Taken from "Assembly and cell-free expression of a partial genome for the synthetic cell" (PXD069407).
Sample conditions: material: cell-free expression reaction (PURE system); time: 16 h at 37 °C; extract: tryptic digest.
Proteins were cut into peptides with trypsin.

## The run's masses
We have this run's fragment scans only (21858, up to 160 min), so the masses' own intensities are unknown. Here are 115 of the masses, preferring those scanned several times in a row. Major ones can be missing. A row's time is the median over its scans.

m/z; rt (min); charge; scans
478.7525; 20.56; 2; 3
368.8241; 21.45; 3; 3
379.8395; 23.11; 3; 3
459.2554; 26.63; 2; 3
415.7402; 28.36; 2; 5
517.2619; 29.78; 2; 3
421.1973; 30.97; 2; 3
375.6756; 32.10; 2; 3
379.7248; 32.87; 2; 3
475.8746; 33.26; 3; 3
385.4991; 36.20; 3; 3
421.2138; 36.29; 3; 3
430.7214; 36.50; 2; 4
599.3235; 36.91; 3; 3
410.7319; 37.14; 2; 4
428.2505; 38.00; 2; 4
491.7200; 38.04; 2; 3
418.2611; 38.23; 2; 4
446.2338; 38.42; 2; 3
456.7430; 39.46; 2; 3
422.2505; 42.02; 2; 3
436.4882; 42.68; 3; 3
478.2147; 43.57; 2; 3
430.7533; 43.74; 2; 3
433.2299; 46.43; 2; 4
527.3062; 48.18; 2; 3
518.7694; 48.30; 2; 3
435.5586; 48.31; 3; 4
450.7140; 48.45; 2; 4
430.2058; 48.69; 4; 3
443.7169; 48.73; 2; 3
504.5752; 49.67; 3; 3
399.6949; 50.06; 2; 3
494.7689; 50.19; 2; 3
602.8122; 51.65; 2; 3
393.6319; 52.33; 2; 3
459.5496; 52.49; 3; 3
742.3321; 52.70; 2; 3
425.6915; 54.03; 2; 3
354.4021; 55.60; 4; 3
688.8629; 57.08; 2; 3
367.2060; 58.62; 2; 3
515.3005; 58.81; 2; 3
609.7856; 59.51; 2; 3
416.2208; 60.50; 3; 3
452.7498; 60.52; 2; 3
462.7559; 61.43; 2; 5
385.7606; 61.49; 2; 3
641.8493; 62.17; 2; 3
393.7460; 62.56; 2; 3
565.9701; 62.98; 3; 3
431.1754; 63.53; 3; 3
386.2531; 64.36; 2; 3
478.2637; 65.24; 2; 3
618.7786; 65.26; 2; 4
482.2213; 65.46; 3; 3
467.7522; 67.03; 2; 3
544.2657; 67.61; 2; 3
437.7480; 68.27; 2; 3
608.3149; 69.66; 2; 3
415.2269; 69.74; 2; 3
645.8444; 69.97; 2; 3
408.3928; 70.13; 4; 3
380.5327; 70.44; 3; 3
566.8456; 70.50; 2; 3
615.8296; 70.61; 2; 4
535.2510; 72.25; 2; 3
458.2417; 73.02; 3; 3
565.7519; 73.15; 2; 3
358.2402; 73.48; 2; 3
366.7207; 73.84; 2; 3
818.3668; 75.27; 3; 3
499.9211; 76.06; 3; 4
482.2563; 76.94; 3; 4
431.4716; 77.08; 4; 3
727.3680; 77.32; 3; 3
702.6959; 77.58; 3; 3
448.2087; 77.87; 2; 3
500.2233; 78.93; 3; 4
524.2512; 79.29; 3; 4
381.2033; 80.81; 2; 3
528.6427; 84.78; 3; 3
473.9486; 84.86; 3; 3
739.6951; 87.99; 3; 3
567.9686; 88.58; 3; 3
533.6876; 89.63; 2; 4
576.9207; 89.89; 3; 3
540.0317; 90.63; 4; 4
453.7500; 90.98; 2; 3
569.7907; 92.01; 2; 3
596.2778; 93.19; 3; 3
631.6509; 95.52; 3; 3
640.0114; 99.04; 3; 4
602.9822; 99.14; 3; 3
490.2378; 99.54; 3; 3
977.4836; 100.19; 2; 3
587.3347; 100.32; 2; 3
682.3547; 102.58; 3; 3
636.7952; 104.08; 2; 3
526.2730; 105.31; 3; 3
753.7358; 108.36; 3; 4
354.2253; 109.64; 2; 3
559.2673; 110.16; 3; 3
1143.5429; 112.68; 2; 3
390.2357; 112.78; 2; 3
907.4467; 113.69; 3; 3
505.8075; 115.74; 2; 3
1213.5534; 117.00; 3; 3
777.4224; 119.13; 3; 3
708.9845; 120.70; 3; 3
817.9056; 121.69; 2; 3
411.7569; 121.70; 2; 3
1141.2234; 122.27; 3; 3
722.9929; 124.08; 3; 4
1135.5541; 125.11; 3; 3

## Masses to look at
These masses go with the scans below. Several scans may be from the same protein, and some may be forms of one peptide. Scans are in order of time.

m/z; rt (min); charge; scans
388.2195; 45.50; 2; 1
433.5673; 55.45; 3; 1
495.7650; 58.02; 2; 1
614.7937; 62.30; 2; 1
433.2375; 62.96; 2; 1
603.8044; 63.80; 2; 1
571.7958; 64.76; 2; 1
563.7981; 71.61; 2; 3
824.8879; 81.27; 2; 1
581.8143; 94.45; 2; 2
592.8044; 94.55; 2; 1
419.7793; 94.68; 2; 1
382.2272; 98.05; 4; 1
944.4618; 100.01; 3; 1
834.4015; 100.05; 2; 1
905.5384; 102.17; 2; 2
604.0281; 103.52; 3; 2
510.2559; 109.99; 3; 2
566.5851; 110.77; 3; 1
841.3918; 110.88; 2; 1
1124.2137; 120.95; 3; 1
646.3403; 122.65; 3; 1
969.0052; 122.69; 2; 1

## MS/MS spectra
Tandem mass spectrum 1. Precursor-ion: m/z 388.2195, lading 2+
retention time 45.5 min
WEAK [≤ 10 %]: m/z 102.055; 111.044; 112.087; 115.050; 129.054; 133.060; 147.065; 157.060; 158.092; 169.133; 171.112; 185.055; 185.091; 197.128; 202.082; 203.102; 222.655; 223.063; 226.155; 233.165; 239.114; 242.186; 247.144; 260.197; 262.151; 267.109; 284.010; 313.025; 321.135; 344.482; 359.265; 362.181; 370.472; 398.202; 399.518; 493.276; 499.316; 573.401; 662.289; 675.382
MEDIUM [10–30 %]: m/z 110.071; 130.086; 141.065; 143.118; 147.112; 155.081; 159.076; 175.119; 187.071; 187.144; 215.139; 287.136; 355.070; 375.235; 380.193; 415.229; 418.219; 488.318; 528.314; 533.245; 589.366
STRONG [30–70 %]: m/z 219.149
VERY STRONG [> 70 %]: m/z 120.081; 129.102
Shortlist:
- GETLLSR, probability 98%
Protein: Small ribosomal subunit protein bS1 (rpsA, P0AG69, Escherichia coli)
Matched peaks:
175.119: y1
262.151: y2
375.235: y3
488.318: y4
589.366: y5
187.071: b2
158.092: y1-NH3
159.076: a2
102.055: E immonium
112.087: R-NH3 immonium

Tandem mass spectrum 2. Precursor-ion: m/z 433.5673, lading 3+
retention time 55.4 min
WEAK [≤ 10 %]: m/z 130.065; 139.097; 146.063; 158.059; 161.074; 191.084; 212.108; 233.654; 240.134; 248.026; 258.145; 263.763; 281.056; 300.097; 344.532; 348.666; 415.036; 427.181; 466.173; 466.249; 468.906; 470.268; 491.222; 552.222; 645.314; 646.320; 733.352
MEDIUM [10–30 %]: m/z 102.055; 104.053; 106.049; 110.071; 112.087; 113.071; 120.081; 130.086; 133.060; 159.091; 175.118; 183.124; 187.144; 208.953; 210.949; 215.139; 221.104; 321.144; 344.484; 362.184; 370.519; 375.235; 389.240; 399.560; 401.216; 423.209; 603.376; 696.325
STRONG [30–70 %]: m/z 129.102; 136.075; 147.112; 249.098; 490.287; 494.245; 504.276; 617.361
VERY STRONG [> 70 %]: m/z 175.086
Shortlist:
- RHEAW(ox)ITLEK, probability 90%
Protein: Small ribosomal subunit protein bS1 (rpsA, P0AG69, Escherichia coli)
Matched peaks:
147.112: y1
389.240: y3
490.287: y4
603.376: y5
423.209: b3
212.108: b3^2
494.245: b4
696.325: b5
348.666: b5^2
129.102: y1-H2O
130.086: y1-NH3
258.145: y2-H2O
466.249: a4
102.055: E immonium
110.071: H immonium
112.087: R-NH3 immonium
159.091: W immonium

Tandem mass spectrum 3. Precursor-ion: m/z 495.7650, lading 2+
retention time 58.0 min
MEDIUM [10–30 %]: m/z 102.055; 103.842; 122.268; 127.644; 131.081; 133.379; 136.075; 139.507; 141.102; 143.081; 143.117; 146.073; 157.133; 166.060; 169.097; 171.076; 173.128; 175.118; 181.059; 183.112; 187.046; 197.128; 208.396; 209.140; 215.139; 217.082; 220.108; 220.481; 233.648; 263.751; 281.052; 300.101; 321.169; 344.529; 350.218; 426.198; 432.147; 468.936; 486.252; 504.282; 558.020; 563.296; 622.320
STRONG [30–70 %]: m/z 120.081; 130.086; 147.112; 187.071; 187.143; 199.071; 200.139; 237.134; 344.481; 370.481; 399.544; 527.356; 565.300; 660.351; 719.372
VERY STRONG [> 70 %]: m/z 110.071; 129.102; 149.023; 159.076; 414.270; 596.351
Shortlist:
- SAIPAEQFK, probability 99%
Protein: Small ribosomal subunit protein bS1 (rpsA, P0AG69, Escherichia coli)
Matched peaks:
147.112: y1
622.320: y5
719.372: y6
159.076: b2
129.102: y1-H2O
130.086: y1-NH3
131.081: a2
102.055: E immonium
120.081: F immonium

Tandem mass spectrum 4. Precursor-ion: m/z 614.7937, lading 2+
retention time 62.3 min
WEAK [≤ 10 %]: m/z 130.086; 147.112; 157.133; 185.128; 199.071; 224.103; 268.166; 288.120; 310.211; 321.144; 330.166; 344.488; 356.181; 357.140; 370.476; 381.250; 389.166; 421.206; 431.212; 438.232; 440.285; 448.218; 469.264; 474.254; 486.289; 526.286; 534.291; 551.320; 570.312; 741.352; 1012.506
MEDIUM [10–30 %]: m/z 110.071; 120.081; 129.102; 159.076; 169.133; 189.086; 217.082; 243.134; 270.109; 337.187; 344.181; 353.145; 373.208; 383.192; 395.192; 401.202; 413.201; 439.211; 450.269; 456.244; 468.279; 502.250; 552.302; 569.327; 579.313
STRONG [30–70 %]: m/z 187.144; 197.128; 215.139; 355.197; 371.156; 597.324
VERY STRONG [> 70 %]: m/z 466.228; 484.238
Shortlist:
- SESAIPAEQFK with a sodium ion in place of a proton (+21.982 Da) (unlocalised), probability 30%
Protein: Small ribosomal subunit protein bS1 (rpsA, P0AG69, Escherichia coli), if the peptide is right
Matched peaks:
147.112: y1
741.352: y6
1012.506: y9
217.082: b2
129.102: y1-H2O
130.086: y1-NH3
199.071: b2-H2O
357.140: b4-H2O
189.086: a2
120.081: F immonium

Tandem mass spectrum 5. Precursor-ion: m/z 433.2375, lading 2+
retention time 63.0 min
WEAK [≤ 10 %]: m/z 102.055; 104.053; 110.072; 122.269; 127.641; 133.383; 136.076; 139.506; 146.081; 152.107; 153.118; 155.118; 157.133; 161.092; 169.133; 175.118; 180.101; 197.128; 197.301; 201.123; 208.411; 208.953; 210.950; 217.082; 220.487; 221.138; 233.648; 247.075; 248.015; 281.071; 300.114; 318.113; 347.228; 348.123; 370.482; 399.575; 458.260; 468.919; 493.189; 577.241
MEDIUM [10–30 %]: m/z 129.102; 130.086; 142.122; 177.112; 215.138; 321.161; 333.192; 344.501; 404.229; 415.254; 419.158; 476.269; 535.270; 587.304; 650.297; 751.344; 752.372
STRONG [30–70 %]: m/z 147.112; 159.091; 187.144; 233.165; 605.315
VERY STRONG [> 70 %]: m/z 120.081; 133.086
Shortlist:
- LFEESLK, probability 99%
Protein: Small ribosomal subunit protein bS1 (rpsA, P0AG69, Escherichia coli) (or a close relative)
Matched peaks:
147.112: y1
347.228: y3
476.269: y4
605.315: y5
752.372: y6
129.102: y1-H2O
130.086: y1-NH3
458.260: y4-H2O
587.304: y5-H2O
233.165: a2
493.189: int FEES
102.055: E immonium
120.081: F immonium

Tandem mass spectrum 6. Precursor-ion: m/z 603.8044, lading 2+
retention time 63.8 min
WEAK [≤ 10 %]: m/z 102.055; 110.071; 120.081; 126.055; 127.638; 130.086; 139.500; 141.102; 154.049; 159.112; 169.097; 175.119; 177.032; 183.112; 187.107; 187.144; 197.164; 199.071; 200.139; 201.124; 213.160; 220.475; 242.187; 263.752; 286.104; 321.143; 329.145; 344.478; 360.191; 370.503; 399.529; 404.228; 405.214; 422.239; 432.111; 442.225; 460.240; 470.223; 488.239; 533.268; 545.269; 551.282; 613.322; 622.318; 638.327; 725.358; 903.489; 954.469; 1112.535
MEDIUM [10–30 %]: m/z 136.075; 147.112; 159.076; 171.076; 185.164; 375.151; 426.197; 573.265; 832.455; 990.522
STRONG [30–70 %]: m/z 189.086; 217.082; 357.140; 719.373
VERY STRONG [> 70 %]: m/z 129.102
Against scan 3, the neutral mass is about 216.08 Da heavier. Recurring here: scan 3's y1, y5 and y6. Moved by the same mass: scan 3's b2 to 375.151 (b4 here).
Shortlist:
- SESAIPAEQFK, probability 99%
Protein: Small ribosomal subunit protein bS1 (rpsA, P0AG69, Escherichia coli)
Matched peaks:
147.112: y1
422.239: y3
551.282: y4
622.318: y5
719.373: y6
360.191: y6^2
832.455: y7
903.489: y8
990.522: y9
217.082: b2
375.151: b4
488.239: b5
129.102: y1-H2O
130.086: y1-NH3
404.228: y3-H2O
405.214: y3-NH3
533.268: y4-H2O
199.071: b2-H2O
286.104: b3-H2O
357.140: b4-H2O
470.223: b5-H2O
189.086: a2
460.240: a5
141.102: int PA-CO
159.076: int SA
169.097: int PA
329.145: int AEQ
426.197: int PAEQ
573.265: int PAEQF
102.055: E immonium
120.081: F immonium

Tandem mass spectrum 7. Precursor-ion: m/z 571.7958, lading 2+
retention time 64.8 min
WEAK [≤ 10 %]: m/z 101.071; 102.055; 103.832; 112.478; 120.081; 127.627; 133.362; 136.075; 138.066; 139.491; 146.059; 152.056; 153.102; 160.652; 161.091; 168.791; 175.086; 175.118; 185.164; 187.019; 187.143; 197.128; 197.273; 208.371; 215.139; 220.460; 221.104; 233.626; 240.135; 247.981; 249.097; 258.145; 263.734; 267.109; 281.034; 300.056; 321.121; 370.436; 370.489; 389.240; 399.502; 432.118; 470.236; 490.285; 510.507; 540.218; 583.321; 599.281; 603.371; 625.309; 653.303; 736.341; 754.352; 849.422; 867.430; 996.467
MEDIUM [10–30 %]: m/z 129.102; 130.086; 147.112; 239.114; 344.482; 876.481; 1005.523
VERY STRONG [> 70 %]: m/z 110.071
Relative to scan 2, this peptide measures about 156.10 Da lighter. Shared peaks include that scan's y1, y3, y4 and y5. Shifted by that mass: that scan's b3 to 267.109 (b2 here), b5 to 540.218 (b4 here).
Shortlist:
- HEAW(ox)ITLEK, probability 75%
Protein: Small ribosomal subunit protein bS1 (rpsA, P0AG69, Escherichia coli), if the peptide is right
Matched peaks:
147.112: y1
389.240: y3
490.285: y4
603.371: y5
876.481: y7
1005.523: y8
267.109: b2
540.218: b4
653.303: b5
754.352: b6
867.430: b7
996.467: b8
129.102: y1-H2O
130.086: y1-NH3
258.145: y2-H2O
249.097: b2-H2O
736.341: b6-H2O
849.422: b7-H2O
239.114: a2
625.309: a5
187.143: int IT-CO
197.128: int IT-H2O
215.139: int IT
102.055: E immonium
110.071: H immonium

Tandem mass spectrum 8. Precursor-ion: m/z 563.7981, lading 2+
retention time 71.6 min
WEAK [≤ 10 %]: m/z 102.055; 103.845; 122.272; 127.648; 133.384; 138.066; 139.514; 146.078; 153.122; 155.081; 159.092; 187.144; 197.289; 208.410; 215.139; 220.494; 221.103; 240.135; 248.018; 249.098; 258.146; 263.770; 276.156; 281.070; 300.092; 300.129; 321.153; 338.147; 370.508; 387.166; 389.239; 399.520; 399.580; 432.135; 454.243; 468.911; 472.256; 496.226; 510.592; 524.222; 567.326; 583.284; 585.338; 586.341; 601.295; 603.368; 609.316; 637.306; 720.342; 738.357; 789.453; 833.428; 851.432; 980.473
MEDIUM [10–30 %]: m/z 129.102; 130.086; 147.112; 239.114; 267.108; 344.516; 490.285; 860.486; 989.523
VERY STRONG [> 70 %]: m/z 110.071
Against scan 2, this peptide measures about 172.10 Da lighter. Recurring here: that scan's y1, y3, y4 and y5. Shifted by that mass: that scan's b5 to 524.222 (b4 here).
Shortlist:
- HEAWITLEK, probability 99%
Protein: Small ribosomal subunit protein bS1 (rpsA, P0AG69, Escherichia coli)
Matched peaks:
147.112: y1
276.156: y2
389.239: y3
490.285: y4
603.368: y5
789.453: y6
860.486: y7
989.523: y8
267.108: b2
338.147: b3
524.222: b4
637.306: b5
738.357: b6
851.432: b7
980.473: b8
129.102: y1-H2O
130.086: y1-NH3
258.146: y2-H2O
586.341: y5-NH3
249.098: b2-H2O
720.342: b6-H2O
833.428: b7-H2O
239.114: a2
496.226: a4
609.316: a5
187.144: int IT-CO
215.139: int IT
387.166: int EAW
472.256: int AWIT
102.055: E immonium
110.071: H immonium
159.092: W immonium

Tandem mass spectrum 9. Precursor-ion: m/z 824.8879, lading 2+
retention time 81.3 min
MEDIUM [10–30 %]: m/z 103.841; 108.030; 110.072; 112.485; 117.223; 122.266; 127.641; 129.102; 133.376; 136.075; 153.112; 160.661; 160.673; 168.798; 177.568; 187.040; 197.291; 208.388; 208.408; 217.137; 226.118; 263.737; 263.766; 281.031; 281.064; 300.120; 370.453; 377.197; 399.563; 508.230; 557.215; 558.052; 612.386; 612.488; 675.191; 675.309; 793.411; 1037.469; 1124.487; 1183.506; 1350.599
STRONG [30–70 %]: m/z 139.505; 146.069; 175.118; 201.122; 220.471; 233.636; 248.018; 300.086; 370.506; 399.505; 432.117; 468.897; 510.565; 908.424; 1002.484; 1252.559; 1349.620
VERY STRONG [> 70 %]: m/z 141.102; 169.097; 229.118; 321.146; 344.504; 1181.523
Shortlist:
- VEAPAGSEDATLMMAR, probability 99%
Protein: p-aminobenzoyl-glutamate hydrolase subunit A (abgA, P77357, Escherichia coli)
Matched peaks:
175.118: y1
377.197: y3
508.230: y4
793.411: y7
908.424: y8
1037.469: y9
1124.487: y10
1181.523: y11
1252.559: y12
1349.620: y13
675.309: y13^2
229.118: b2
201.122: a2
226.118: int PAG
557.215: int PAGSED

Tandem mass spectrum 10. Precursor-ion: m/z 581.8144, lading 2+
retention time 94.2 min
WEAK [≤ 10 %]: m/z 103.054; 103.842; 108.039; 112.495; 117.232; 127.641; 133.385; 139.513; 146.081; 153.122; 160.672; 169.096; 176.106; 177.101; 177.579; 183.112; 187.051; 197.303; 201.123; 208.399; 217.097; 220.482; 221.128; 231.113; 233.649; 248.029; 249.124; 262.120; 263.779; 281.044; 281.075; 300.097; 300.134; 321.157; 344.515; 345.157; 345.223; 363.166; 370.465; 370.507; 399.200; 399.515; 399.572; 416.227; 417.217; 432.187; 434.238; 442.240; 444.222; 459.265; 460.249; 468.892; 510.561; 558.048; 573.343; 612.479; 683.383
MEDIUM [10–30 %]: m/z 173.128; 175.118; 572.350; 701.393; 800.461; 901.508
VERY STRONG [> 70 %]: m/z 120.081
Shortlist:
- GGFTVELNGIR, probability 99%
Protein: Small ribosomal subunit protein bS1 (rpsA, P0AG69, Escherichia coli)
Matched peaks:
175.118: y1
345.223: y3
459.265: y4
572.350: y5
701.393: y6
800.461: y7
901.508: y8
262.120: b3
363.166: b4
442.240: y4-NH3
683.383: y6-H2O
345.157: b4-H2O
444.222: b5-H2O
173.128: int TV-CO
183.112: int TV-H2O
201.123: int TV
221.128: int FT-CO
231.113: int FT-H2O
249.124: int FT
120.081: F immonium

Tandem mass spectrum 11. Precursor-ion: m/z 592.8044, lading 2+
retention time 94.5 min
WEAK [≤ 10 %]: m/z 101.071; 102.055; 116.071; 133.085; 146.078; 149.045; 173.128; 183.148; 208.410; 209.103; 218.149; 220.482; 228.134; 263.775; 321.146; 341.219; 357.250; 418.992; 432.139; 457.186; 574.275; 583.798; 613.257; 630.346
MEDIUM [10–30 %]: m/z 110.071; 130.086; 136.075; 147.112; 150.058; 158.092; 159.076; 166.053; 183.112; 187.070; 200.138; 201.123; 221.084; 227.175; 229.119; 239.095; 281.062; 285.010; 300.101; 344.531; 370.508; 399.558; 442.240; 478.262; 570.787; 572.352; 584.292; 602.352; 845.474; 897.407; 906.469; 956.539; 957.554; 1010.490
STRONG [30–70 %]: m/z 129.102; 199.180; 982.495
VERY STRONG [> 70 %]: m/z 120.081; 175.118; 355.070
Shortlist: unassigned

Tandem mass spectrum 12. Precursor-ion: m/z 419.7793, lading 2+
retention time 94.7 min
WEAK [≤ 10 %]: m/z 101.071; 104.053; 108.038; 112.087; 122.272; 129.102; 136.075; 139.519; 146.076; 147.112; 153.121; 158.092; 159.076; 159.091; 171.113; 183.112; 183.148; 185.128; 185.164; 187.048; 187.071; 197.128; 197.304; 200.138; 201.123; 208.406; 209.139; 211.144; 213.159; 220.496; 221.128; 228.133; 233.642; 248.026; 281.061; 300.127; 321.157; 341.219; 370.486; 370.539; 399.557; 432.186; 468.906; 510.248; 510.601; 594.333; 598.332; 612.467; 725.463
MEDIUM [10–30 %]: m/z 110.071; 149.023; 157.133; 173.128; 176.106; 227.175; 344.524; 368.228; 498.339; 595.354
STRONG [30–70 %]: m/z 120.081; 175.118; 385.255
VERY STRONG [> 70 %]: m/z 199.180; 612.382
Shortlist:
- ILNLPIR, probability 99%
Protein: Magnesium transport protein CorA (AU473_01810, A0AAN1AEZ1, Escherichia coli)
Matched peaks:
175.118: y1
385.255: y3
498.339: y4
612.382: y5
725.463: y6
227.175: b2
341.219: b3
158.092: y1-NH3
368.228: y3-NH3
595.354: y5-NH3
199.180: a2
183.148: int LP-CO
200.138: int LN-CO
211.144: int LP
228.133: int LN
112.087: R-NH3 immonium

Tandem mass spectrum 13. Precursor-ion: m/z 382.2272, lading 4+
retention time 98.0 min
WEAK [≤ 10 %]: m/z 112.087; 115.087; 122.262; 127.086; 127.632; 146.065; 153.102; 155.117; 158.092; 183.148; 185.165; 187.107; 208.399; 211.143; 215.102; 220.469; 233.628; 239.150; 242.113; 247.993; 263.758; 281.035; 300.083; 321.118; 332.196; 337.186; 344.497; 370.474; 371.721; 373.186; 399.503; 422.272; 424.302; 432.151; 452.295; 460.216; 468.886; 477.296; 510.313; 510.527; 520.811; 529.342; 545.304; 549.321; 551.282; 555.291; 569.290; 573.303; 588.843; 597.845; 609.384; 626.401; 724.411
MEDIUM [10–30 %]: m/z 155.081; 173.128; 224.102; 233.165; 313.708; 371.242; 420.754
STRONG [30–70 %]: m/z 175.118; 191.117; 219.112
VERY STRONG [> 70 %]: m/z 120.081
Shortlist:
- AFLPGSLVDVRPVR, probability 99%
Protein: Small ribosomal subunit protein bS1 (rpsA, P0AG69, Escherichia coli)
Matched peaks:
175.118: y1
371.242: y3
626.401: y5
313.708: y5^2
420.754: y7^2
477.296: y8^2
520.811: y9^2
549.321: y10^2
597.845: y11^2
219.112: b2
332.196: b3
573.303: b6
158.092: y1-NH3
510.313: y4-NH3
609.384: y5-NH3
724.411: y6-NH3
588.843: y11-H2O^2
555.291: b6-H2O
191.117: a2
545.304: a6
127.086: int PG-CO
155.081: int PG
183.148: int LP-CO
187.107: int VD-CO
211.143: int LP
215.102: int VD
224.102: int PGS-H2O
242.113: int PGS
452.295: int VRPV
569.290: int PGSLVD
112.087: R-NH3 immonium
120.081: F immonium

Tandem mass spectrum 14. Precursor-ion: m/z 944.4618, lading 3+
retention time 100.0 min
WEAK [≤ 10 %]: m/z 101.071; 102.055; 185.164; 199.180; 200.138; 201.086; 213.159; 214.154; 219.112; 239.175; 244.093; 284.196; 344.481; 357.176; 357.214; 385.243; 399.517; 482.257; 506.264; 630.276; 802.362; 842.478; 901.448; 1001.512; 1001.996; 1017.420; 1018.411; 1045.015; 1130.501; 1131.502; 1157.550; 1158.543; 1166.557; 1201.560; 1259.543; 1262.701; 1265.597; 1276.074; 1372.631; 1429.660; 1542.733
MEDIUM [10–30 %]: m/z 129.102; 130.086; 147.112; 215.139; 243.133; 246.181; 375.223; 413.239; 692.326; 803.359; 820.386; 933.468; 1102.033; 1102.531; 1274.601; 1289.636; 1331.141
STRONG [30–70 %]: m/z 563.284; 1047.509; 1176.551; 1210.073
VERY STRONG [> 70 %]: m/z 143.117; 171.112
Shortlist:
- AVIESENSAERDQLLENLQEGMEVK, probability 99%
Protein: Small ribosomal subunit protein bS1 (rpsA, P0AG69, Escherichia coli)
Matched peaks:
147.112: y1
246.181: y2
375.223: y3
506.264: y4
563.284: y5
692.326: y6
820.386: y7
933.468: y8
1047.509: y9
1176.551: y10
1289.636: y11
901.448: y15^2
1045.015: y18^2
1102.033: y19^2
1166.557: y20^2
1210.073: y21^2
1274.601: y22^2
1331.141: y23^2
171.112: b2
284.196: b3
413.239: b4
1429.660: b13
1542.733: b14
129.102: y1-H2O
130.086: y1-NH3
357.214: y3-H2O
803.359: y7-NH3
1158.543: y10-H2O
1157.550: y20-H2O^2
1201.560: y21-NH3^2
1265.597: y22-H2O^2
482.257: b5-H2O
143.117: a2
385.243: a4
185.164: int VI-CO
201.086: int AE
213.159: int VI
215.139: int IE-CO
243.133: int IE
244.093: int EN
357.176: int DQL
101.071: Q immonium
102.055: E immonium
1102.531: y19^2 iso1

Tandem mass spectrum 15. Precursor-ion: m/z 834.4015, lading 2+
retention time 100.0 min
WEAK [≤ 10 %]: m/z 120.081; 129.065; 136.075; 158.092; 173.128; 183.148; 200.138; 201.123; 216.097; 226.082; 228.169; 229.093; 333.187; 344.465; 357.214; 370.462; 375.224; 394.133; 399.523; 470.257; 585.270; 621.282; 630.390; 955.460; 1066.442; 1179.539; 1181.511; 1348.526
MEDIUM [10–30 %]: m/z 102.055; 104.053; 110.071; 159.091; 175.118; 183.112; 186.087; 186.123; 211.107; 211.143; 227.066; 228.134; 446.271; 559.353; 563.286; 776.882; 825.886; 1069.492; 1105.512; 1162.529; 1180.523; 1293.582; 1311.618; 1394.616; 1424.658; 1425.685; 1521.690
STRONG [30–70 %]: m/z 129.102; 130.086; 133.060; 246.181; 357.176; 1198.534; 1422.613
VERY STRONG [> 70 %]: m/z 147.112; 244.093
Compared with scan 14, this peptide measures about 1163.58 Da lighter. Recurring here: scan 14's y1, y2, y3 and y5.
Shortlist:
- DQLLENLQEGMEVK + a sodium ion in place of a proton (+21.982 Da) (site open), probability 90%
Protein: Small ribosomal subunit protein bS1 (rpsA, P0AG69, Escherichia coli)
Matched peaks:
147.112: y1
246.181: y2
375.224: y3
563.286: y5
1198.534: y10
1311.618: y11
776.882: y13^2
244.093: b2
357.176: b3
470.257: b4
621.282: b5
1105.512: b9
1162.529: b10
1293.582: b11
1422.613: b12
1521.690: b13
129.102: y1-H2O
130.086: y1-NH3
228.169: y2-H2O
357.214: y3-H2O
1180.523: y10-H2O
1181.511: y10-NH3
226.082: b2-H2O
227.066: b2-NH3
216.097: a2
1394.616: a12
825.886: precursor-NH3^2
200.138: int NL-CO
228.134: int NL
102.055: E immonium
104.053: M immonium

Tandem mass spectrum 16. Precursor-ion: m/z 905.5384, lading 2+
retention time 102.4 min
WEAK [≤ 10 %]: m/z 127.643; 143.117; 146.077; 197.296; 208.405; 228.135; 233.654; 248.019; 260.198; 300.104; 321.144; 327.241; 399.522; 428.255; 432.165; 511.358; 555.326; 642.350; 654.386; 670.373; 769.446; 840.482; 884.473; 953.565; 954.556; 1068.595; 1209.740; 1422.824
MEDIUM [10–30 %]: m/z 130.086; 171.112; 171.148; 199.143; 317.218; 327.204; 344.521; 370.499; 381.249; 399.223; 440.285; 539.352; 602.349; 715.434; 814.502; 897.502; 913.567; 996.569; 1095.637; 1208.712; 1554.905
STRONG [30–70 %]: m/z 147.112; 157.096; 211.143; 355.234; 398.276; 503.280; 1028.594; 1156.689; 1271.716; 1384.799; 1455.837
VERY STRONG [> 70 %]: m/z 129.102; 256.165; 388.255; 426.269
Shortlist:
- GVVVAIDKDVVLVDAGLK, probability 99%
Protein: Small ribosomal subunit protein bS1 (rpsA, P0AG69, Escherichia coli)
Matched peaks:
147.112: y1
260.198: y2
317.218: y3
388.255: y4
503.280: y5
602.349: y6
715.434: y7
814.502: y8
913.567: y9
1028.594: y10
1156.689: y11
1271.716: y12
1384.799: y13
1455.837: y14
1554.905: y15
157.096: b2
256.165: b3
355.234: b4
426.269: b5
539.352: b6
654.386: b7
897.502: b9
996.569: b10
1095.637: b11
1208.712: b12
1422.824: b14
130.086: y1-NH3
769.446: y15-NH3^2
129.102: a2
398.276: a5
511.358: a6
143.117: int VA-CO
171.112: int VA
171.148: int VV-CO
199.143: int VV
399.223: int VAID

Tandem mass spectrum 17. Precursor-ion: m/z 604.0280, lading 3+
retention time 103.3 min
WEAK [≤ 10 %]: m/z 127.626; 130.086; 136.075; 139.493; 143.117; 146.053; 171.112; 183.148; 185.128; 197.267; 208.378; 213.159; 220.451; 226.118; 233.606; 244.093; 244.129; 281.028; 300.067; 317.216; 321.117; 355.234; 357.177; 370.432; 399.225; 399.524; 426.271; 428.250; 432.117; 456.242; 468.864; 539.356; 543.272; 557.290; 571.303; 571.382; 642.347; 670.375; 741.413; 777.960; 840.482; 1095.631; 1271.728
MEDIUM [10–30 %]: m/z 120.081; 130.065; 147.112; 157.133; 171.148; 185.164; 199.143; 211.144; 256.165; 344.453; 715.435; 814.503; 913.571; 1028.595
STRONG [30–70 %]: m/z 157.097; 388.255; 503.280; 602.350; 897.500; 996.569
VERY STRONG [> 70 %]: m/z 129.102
The same neutral mass as scan 16, at another charge. Shared peaks include that scan's y4, y5, y6, y7, y8, y9, y10 and y12.
Shortlist:
- GVVVAIDKDVVLVDAGLK, probability 99%
Protein: Small ribosomal subunit protein bS1 (rpsA, P0AG69, Escherichia coli)
Matched peaks:
147.112: y1
317.216: y3
388.255: y4
503.280: y5
602.350: y6
715.435: y7
814.503: y8
913.571: y9
1028.595: y10
1271.728: y12
777.960: y15^2
157.097: b2
256.165: b3
355.234: b4
426.271: b5
539.356: b6
897.500: b9
996.569: b10
1095.631: b11
130.086: y1-NH3
129.102: a2
143.117: int VA-CO
157.133: int AI-CO
171.112: int VA
171.148: int VV-CO
185.128: int AI
185.164: int VL-CO
199.143: int VV
213.159: int VL
244.093: int DAG
244.129: int DK
357.177: int DAGL
399.225: int VAID
428.250: int AIDK

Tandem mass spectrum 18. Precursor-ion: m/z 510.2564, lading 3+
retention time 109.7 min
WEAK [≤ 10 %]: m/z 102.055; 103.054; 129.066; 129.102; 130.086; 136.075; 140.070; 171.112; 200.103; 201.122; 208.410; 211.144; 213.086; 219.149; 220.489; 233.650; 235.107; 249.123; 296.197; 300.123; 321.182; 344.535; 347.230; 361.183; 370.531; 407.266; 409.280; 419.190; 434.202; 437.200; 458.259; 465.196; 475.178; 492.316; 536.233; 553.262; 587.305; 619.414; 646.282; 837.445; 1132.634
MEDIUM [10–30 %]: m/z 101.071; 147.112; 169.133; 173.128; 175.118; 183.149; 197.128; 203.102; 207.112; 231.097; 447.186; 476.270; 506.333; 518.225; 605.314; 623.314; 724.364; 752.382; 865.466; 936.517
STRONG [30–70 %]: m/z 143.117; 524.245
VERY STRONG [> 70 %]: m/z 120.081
Against scan 5, the neutral mass is about 663.29 Da heavier. The peaks in common include scan 5's y1, y3, y4, y5 and y6.
Shortlist:
- TESFAQLFEESLK, probability 99%
Protein: Small ribosomal subunit protein bS1 (rpsA, P0AG69, Escherichia coli)
Matched peaks:
147.112: y1
347.230: y3
476.270: y4
605.314: y5
752.382: y6
865.466: y7
231.097: b2
465.196: b4
536.233: b5
129.102: y1-H2O
130.086: y1-NH3
458.259: y4-H2O
587.305: y5-H2O
213.086: b2-H2O
447.186: b4-H2O
518.225: b5-H2O
646.282: b6-H2O
203.102: a2
437.200: a4
173.128: int SL-CO
200.103: int AQ
201.122: int SL
207.112: int SF-CO
235.107: int SF
434.202: int SFAQ
101.071: Q immonium
102.055: E immonium
120.081: F immonium

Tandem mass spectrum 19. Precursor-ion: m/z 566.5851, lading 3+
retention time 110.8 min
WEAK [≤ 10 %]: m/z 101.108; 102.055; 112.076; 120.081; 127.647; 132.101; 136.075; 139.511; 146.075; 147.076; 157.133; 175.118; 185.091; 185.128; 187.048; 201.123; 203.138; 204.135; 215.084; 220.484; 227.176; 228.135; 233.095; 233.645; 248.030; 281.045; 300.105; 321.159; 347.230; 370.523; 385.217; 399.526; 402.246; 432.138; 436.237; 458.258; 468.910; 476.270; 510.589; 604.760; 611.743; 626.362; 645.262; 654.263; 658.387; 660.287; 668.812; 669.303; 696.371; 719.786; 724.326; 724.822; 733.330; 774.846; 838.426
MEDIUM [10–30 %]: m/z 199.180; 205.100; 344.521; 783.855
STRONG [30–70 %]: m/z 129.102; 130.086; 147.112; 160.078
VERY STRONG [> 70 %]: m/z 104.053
Shortlist:
- MTESFAQLFEESLK plus a calcium ion in place of two protons (+37.947 Da), site not determined, probability 40%
Protein: Small ribosomal subunit protein bS1 (rpsA, P0AG69, Escherichia coli), if the peptide is right
Matched peaks:
147.112: y1
347.230: y3
476.270: y4
668.812: y11^2
733.330: y12^2
783.855: y13^2
233.095: b2
129.102: y1-H2O
130.086: y1-NH3
458.258: y4-H2O
660.287: y11-NH3^2
724.326: y12-H2O^2
724.822: y12-NH3^2
774.846: y13-H2O^2
215.084: b2-H2O
205.100: a2
201.123: int SL
101.108: K immonium
102.055: E immonium
104.053: M immonium
120.081: F immonium

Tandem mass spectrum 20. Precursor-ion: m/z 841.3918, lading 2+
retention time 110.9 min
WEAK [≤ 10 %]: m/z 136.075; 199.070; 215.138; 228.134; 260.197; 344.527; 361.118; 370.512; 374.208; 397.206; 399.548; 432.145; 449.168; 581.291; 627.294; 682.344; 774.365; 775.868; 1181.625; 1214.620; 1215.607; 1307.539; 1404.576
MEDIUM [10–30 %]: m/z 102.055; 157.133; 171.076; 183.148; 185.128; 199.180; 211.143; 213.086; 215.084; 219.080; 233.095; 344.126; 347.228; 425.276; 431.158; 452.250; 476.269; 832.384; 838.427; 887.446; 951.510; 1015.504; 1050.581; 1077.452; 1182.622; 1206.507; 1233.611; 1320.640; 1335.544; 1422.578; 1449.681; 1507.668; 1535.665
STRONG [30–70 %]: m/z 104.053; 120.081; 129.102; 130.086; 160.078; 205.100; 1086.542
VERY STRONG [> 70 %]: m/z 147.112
Relative to scan 18, this peptide measures about 153.02 Da heavier. The peaks in common include that scan's y1, y3 and y4.
Shortlist:
- MTESFAQLFEESLK and a sodium ion in place of a proton (+21.982 Da), position not fixed by the fragments, probability 90%
Protein: Small ribosomal subunit protein bS1 (rpsA, P0AG69, Escherichia coli)
Matched peaks:
147.112: y1
260.197: y2
347.228: y3
476.269: y4
627.294: y5
774.365: y6
887.446: y7
1015.504: y8
1086.542: y9
1233.611: y10
1320.640: y11
1449.681: y12
775.868: y13^2
233.095: b2
449.168: b4
1206.507: b10
1335.544: b11
1422.578: b12
1535.665: b13
129.102: y1-H2O
130.086: y1-NH3
1215.607: y10-H2O
215.084: b2-H2O
344.126: b3-H2O
431.158: b4-H2O
1404.576: b12-H2O
205.100: a2
1507.668: a13
832.384: precursor-H2O^2
102.055: E immonium
104.053: M immonium
120.081: F immonium

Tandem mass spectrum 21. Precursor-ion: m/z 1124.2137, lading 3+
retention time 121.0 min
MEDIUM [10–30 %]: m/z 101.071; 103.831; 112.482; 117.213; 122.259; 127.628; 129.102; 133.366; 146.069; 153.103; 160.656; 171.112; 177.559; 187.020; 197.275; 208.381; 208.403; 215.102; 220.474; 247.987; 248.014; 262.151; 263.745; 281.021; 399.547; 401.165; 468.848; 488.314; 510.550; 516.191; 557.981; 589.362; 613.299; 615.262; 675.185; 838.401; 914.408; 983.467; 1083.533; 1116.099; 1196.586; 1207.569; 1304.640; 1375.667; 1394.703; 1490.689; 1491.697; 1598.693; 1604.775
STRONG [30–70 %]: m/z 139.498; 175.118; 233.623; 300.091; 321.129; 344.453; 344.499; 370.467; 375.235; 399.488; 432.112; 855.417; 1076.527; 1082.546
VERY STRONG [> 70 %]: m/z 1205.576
Shortlist:
- NAQGELEIQVGDEVDVALDAVED(-h2o)GFGETLLSR, probability 35%
- NAQGELEIQVGDEVDVALDAVEDGFGE(-h2o)TLLSR, probability 5%
Protein: Small ribosomal subunit protein bS1 (rpsA, P0AG69, Escherichia coli), if the peptide is right
Matched peaks for the first candidate:
175.118: y1
262.151: y2
375.235: y3
488.314: y4
589.362: y5
1076.527: y10
1205.576: y11
1304.640: y12
1375.667: y13
1490.689: y14
613.299: b6
855.417: b8
983.467: b9
1082.546: b10
1491.697: y28-H2O^2
838.401: b8-NH3
401.165: int VGDE
101.071: Q immonium

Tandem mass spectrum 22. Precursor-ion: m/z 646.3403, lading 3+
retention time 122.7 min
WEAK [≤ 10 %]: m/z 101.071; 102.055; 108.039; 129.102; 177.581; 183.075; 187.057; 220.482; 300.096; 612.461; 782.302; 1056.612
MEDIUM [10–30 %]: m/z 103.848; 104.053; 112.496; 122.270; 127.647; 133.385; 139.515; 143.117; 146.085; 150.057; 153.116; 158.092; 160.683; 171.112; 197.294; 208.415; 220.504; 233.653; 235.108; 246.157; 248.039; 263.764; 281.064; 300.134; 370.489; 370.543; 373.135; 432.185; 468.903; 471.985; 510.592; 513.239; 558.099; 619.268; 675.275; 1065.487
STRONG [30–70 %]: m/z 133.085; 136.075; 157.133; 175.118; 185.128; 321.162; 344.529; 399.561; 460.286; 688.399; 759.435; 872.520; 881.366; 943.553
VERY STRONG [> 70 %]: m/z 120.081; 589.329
Shortlist:
- FDFDEQVLAIAVETLAR, probability 99%
Protein: p-aminobenzoyl-glutamate hydrolase subunit A (abgA, P77357, Escherichia coli)
Matched peaks:
175.118: y1
246.157: y2
460.286: y4
589.329: y5
688.399: y6
759.435: y7
872.520: y8
943.553: y9
782.302: b6
881.366: b7
1065.487: b9
158.092: y1-NH3
235.108: a2
373.135: int DEQ
101.071: Q immonium
102.055: E immonium
120.081: F immonium

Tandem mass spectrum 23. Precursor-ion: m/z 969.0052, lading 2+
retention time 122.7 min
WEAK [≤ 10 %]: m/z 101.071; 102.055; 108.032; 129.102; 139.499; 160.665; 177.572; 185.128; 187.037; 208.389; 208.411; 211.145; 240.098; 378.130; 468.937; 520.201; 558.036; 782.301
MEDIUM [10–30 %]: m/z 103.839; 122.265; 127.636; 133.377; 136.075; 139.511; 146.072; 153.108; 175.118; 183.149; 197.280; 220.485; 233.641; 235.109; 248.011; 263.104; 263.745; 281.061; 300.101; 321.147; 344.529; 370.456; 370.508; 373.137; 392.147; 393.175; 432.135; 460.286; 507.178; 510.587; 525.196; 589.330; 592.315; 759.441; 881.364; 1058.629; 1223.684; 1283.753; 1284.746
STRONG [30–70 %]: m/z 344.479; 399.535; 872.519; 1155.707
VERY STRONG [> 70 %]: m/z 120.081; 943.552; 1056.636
The same neutral mass as scan 22, at another charge and at about the same time. Shared peaks include scan 22's b6, b7, y1, y4, y5, y7, y8 and y9.
Shortlist:
- FDFDEQVLAIAVETLAR, probability 99%
Protein: p-aminobenzoyl-glutamate hydrolase subunit A (abgA, P77357, Escherichia coli)
Matched peaks:
175.118: y1
460.286: y4
589.330: y5
759.441: y7
872.519: y8
943.552: y9
1056.636: y10
1155.707: y11
1283.753: y12
263.104: b2
525.196: b4
782.301: b6
881.364: b7
235.109: a2
185.128: int LA
373.137: int DEQ
378.130: int DFD
392.147: int FDE
520.201: int FDEQ
101.071: Q immonium
102.055: E immonium
120.081: F immonium
1284.746: y12 iso1

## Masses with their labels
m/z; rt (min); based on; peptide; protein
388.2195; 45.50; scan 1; GETLLSR; rpsA
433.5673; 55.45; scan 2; RHEAW(ox)ITLEK; rpsA
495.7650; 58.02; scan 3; SAIPAEQFK; rpsA
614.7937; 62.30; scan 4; SESAIPAEQFK, carrying a sodium ion in place of a proton (+21.982 Da) at an undetermined site (only a guess); rpsA, if the peptide is right
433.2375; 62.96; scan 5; LFEESLK; rpsA (or a close relative)
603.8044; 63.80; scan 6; SESAIPAEQFK; rpsA
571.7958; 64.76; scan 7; HEAW(ox)ITLEK (uncertain); rpsA, if the peptide is right
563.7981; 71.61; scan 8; HEAWITLEK; rpsA
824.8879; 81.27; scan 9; VEAPAGSEDATLMMAR; abgA
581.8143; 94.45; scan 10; GGFTVELNGIR; rpsA
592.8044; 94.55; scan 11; no label; -
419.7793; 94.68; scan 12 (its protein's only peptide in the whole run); ILNLPIR; Magnesium transport protein CorA (A0AAN1AEZ1) (rests on one peptide)
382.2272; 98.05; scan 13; AFLPGSLVDVRPVR; rpsA
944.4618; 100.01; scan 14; AVIESENSAERDQLLENLQEGMEVK; rpsA
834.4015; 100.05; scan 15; DQLLENLQEGMEVK and a sodium ion in place of a proton (+21.982 Da), position not fixed by the fragments; rpsA
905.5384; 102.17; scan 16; GVVVAIDKDVVLVDAGLK; rpsA
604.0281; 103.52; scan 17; GVVVAIDKDVVLVDAGLK; rpsA
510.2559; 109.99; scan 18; TESFAQLFEESLK; rpsA
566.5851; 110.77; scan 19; MTESFAQLFEESLK and a calcium ion in place of two protons (+37.947 Da), position not fixed by the fragments (only a guess); rpsA, if the peptide is right
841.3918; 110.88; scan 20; MTESFAQLFEESLK and a sodium ion in place of a proton (+21.982 Da), position not fixed by the fragments; rpsA
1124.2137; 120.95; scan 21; NAQGELEIQVGDEVDVALDAVED(-h2o)GFGETLLSR (only a guess); rpsA, if the peptide is right
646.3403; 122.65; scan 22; FDFDEQVLAIAVETLAR; abgA
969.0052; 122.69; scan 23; FDFDEQVLAIAVETLAR; abgA

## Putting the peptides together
- Scans 1, 2, 3, 5, 6, 8, 10, 13, 14, 15, 16, 17, 18 and 20: 13 peptides of Small ribosomal subunit protein bS1 (rpsA, P0AG69, Escherichia coli). These scans cover residues 1-14, 26-54, 80-86, 91-100, 118-142 and 172-196 of its 557 residues. 1 of the peptides could also come from a close relative. Scans 4, 7, 19 and 21 may belong here too.
- Scans 9, 22 and 23: 2 peptides of p-aminobenzoyl-glutamate hydrolase subunit A (abgA, P77357, Escherichia coli). These scans cover residues 368-383 and 409-425 of its 436 residues.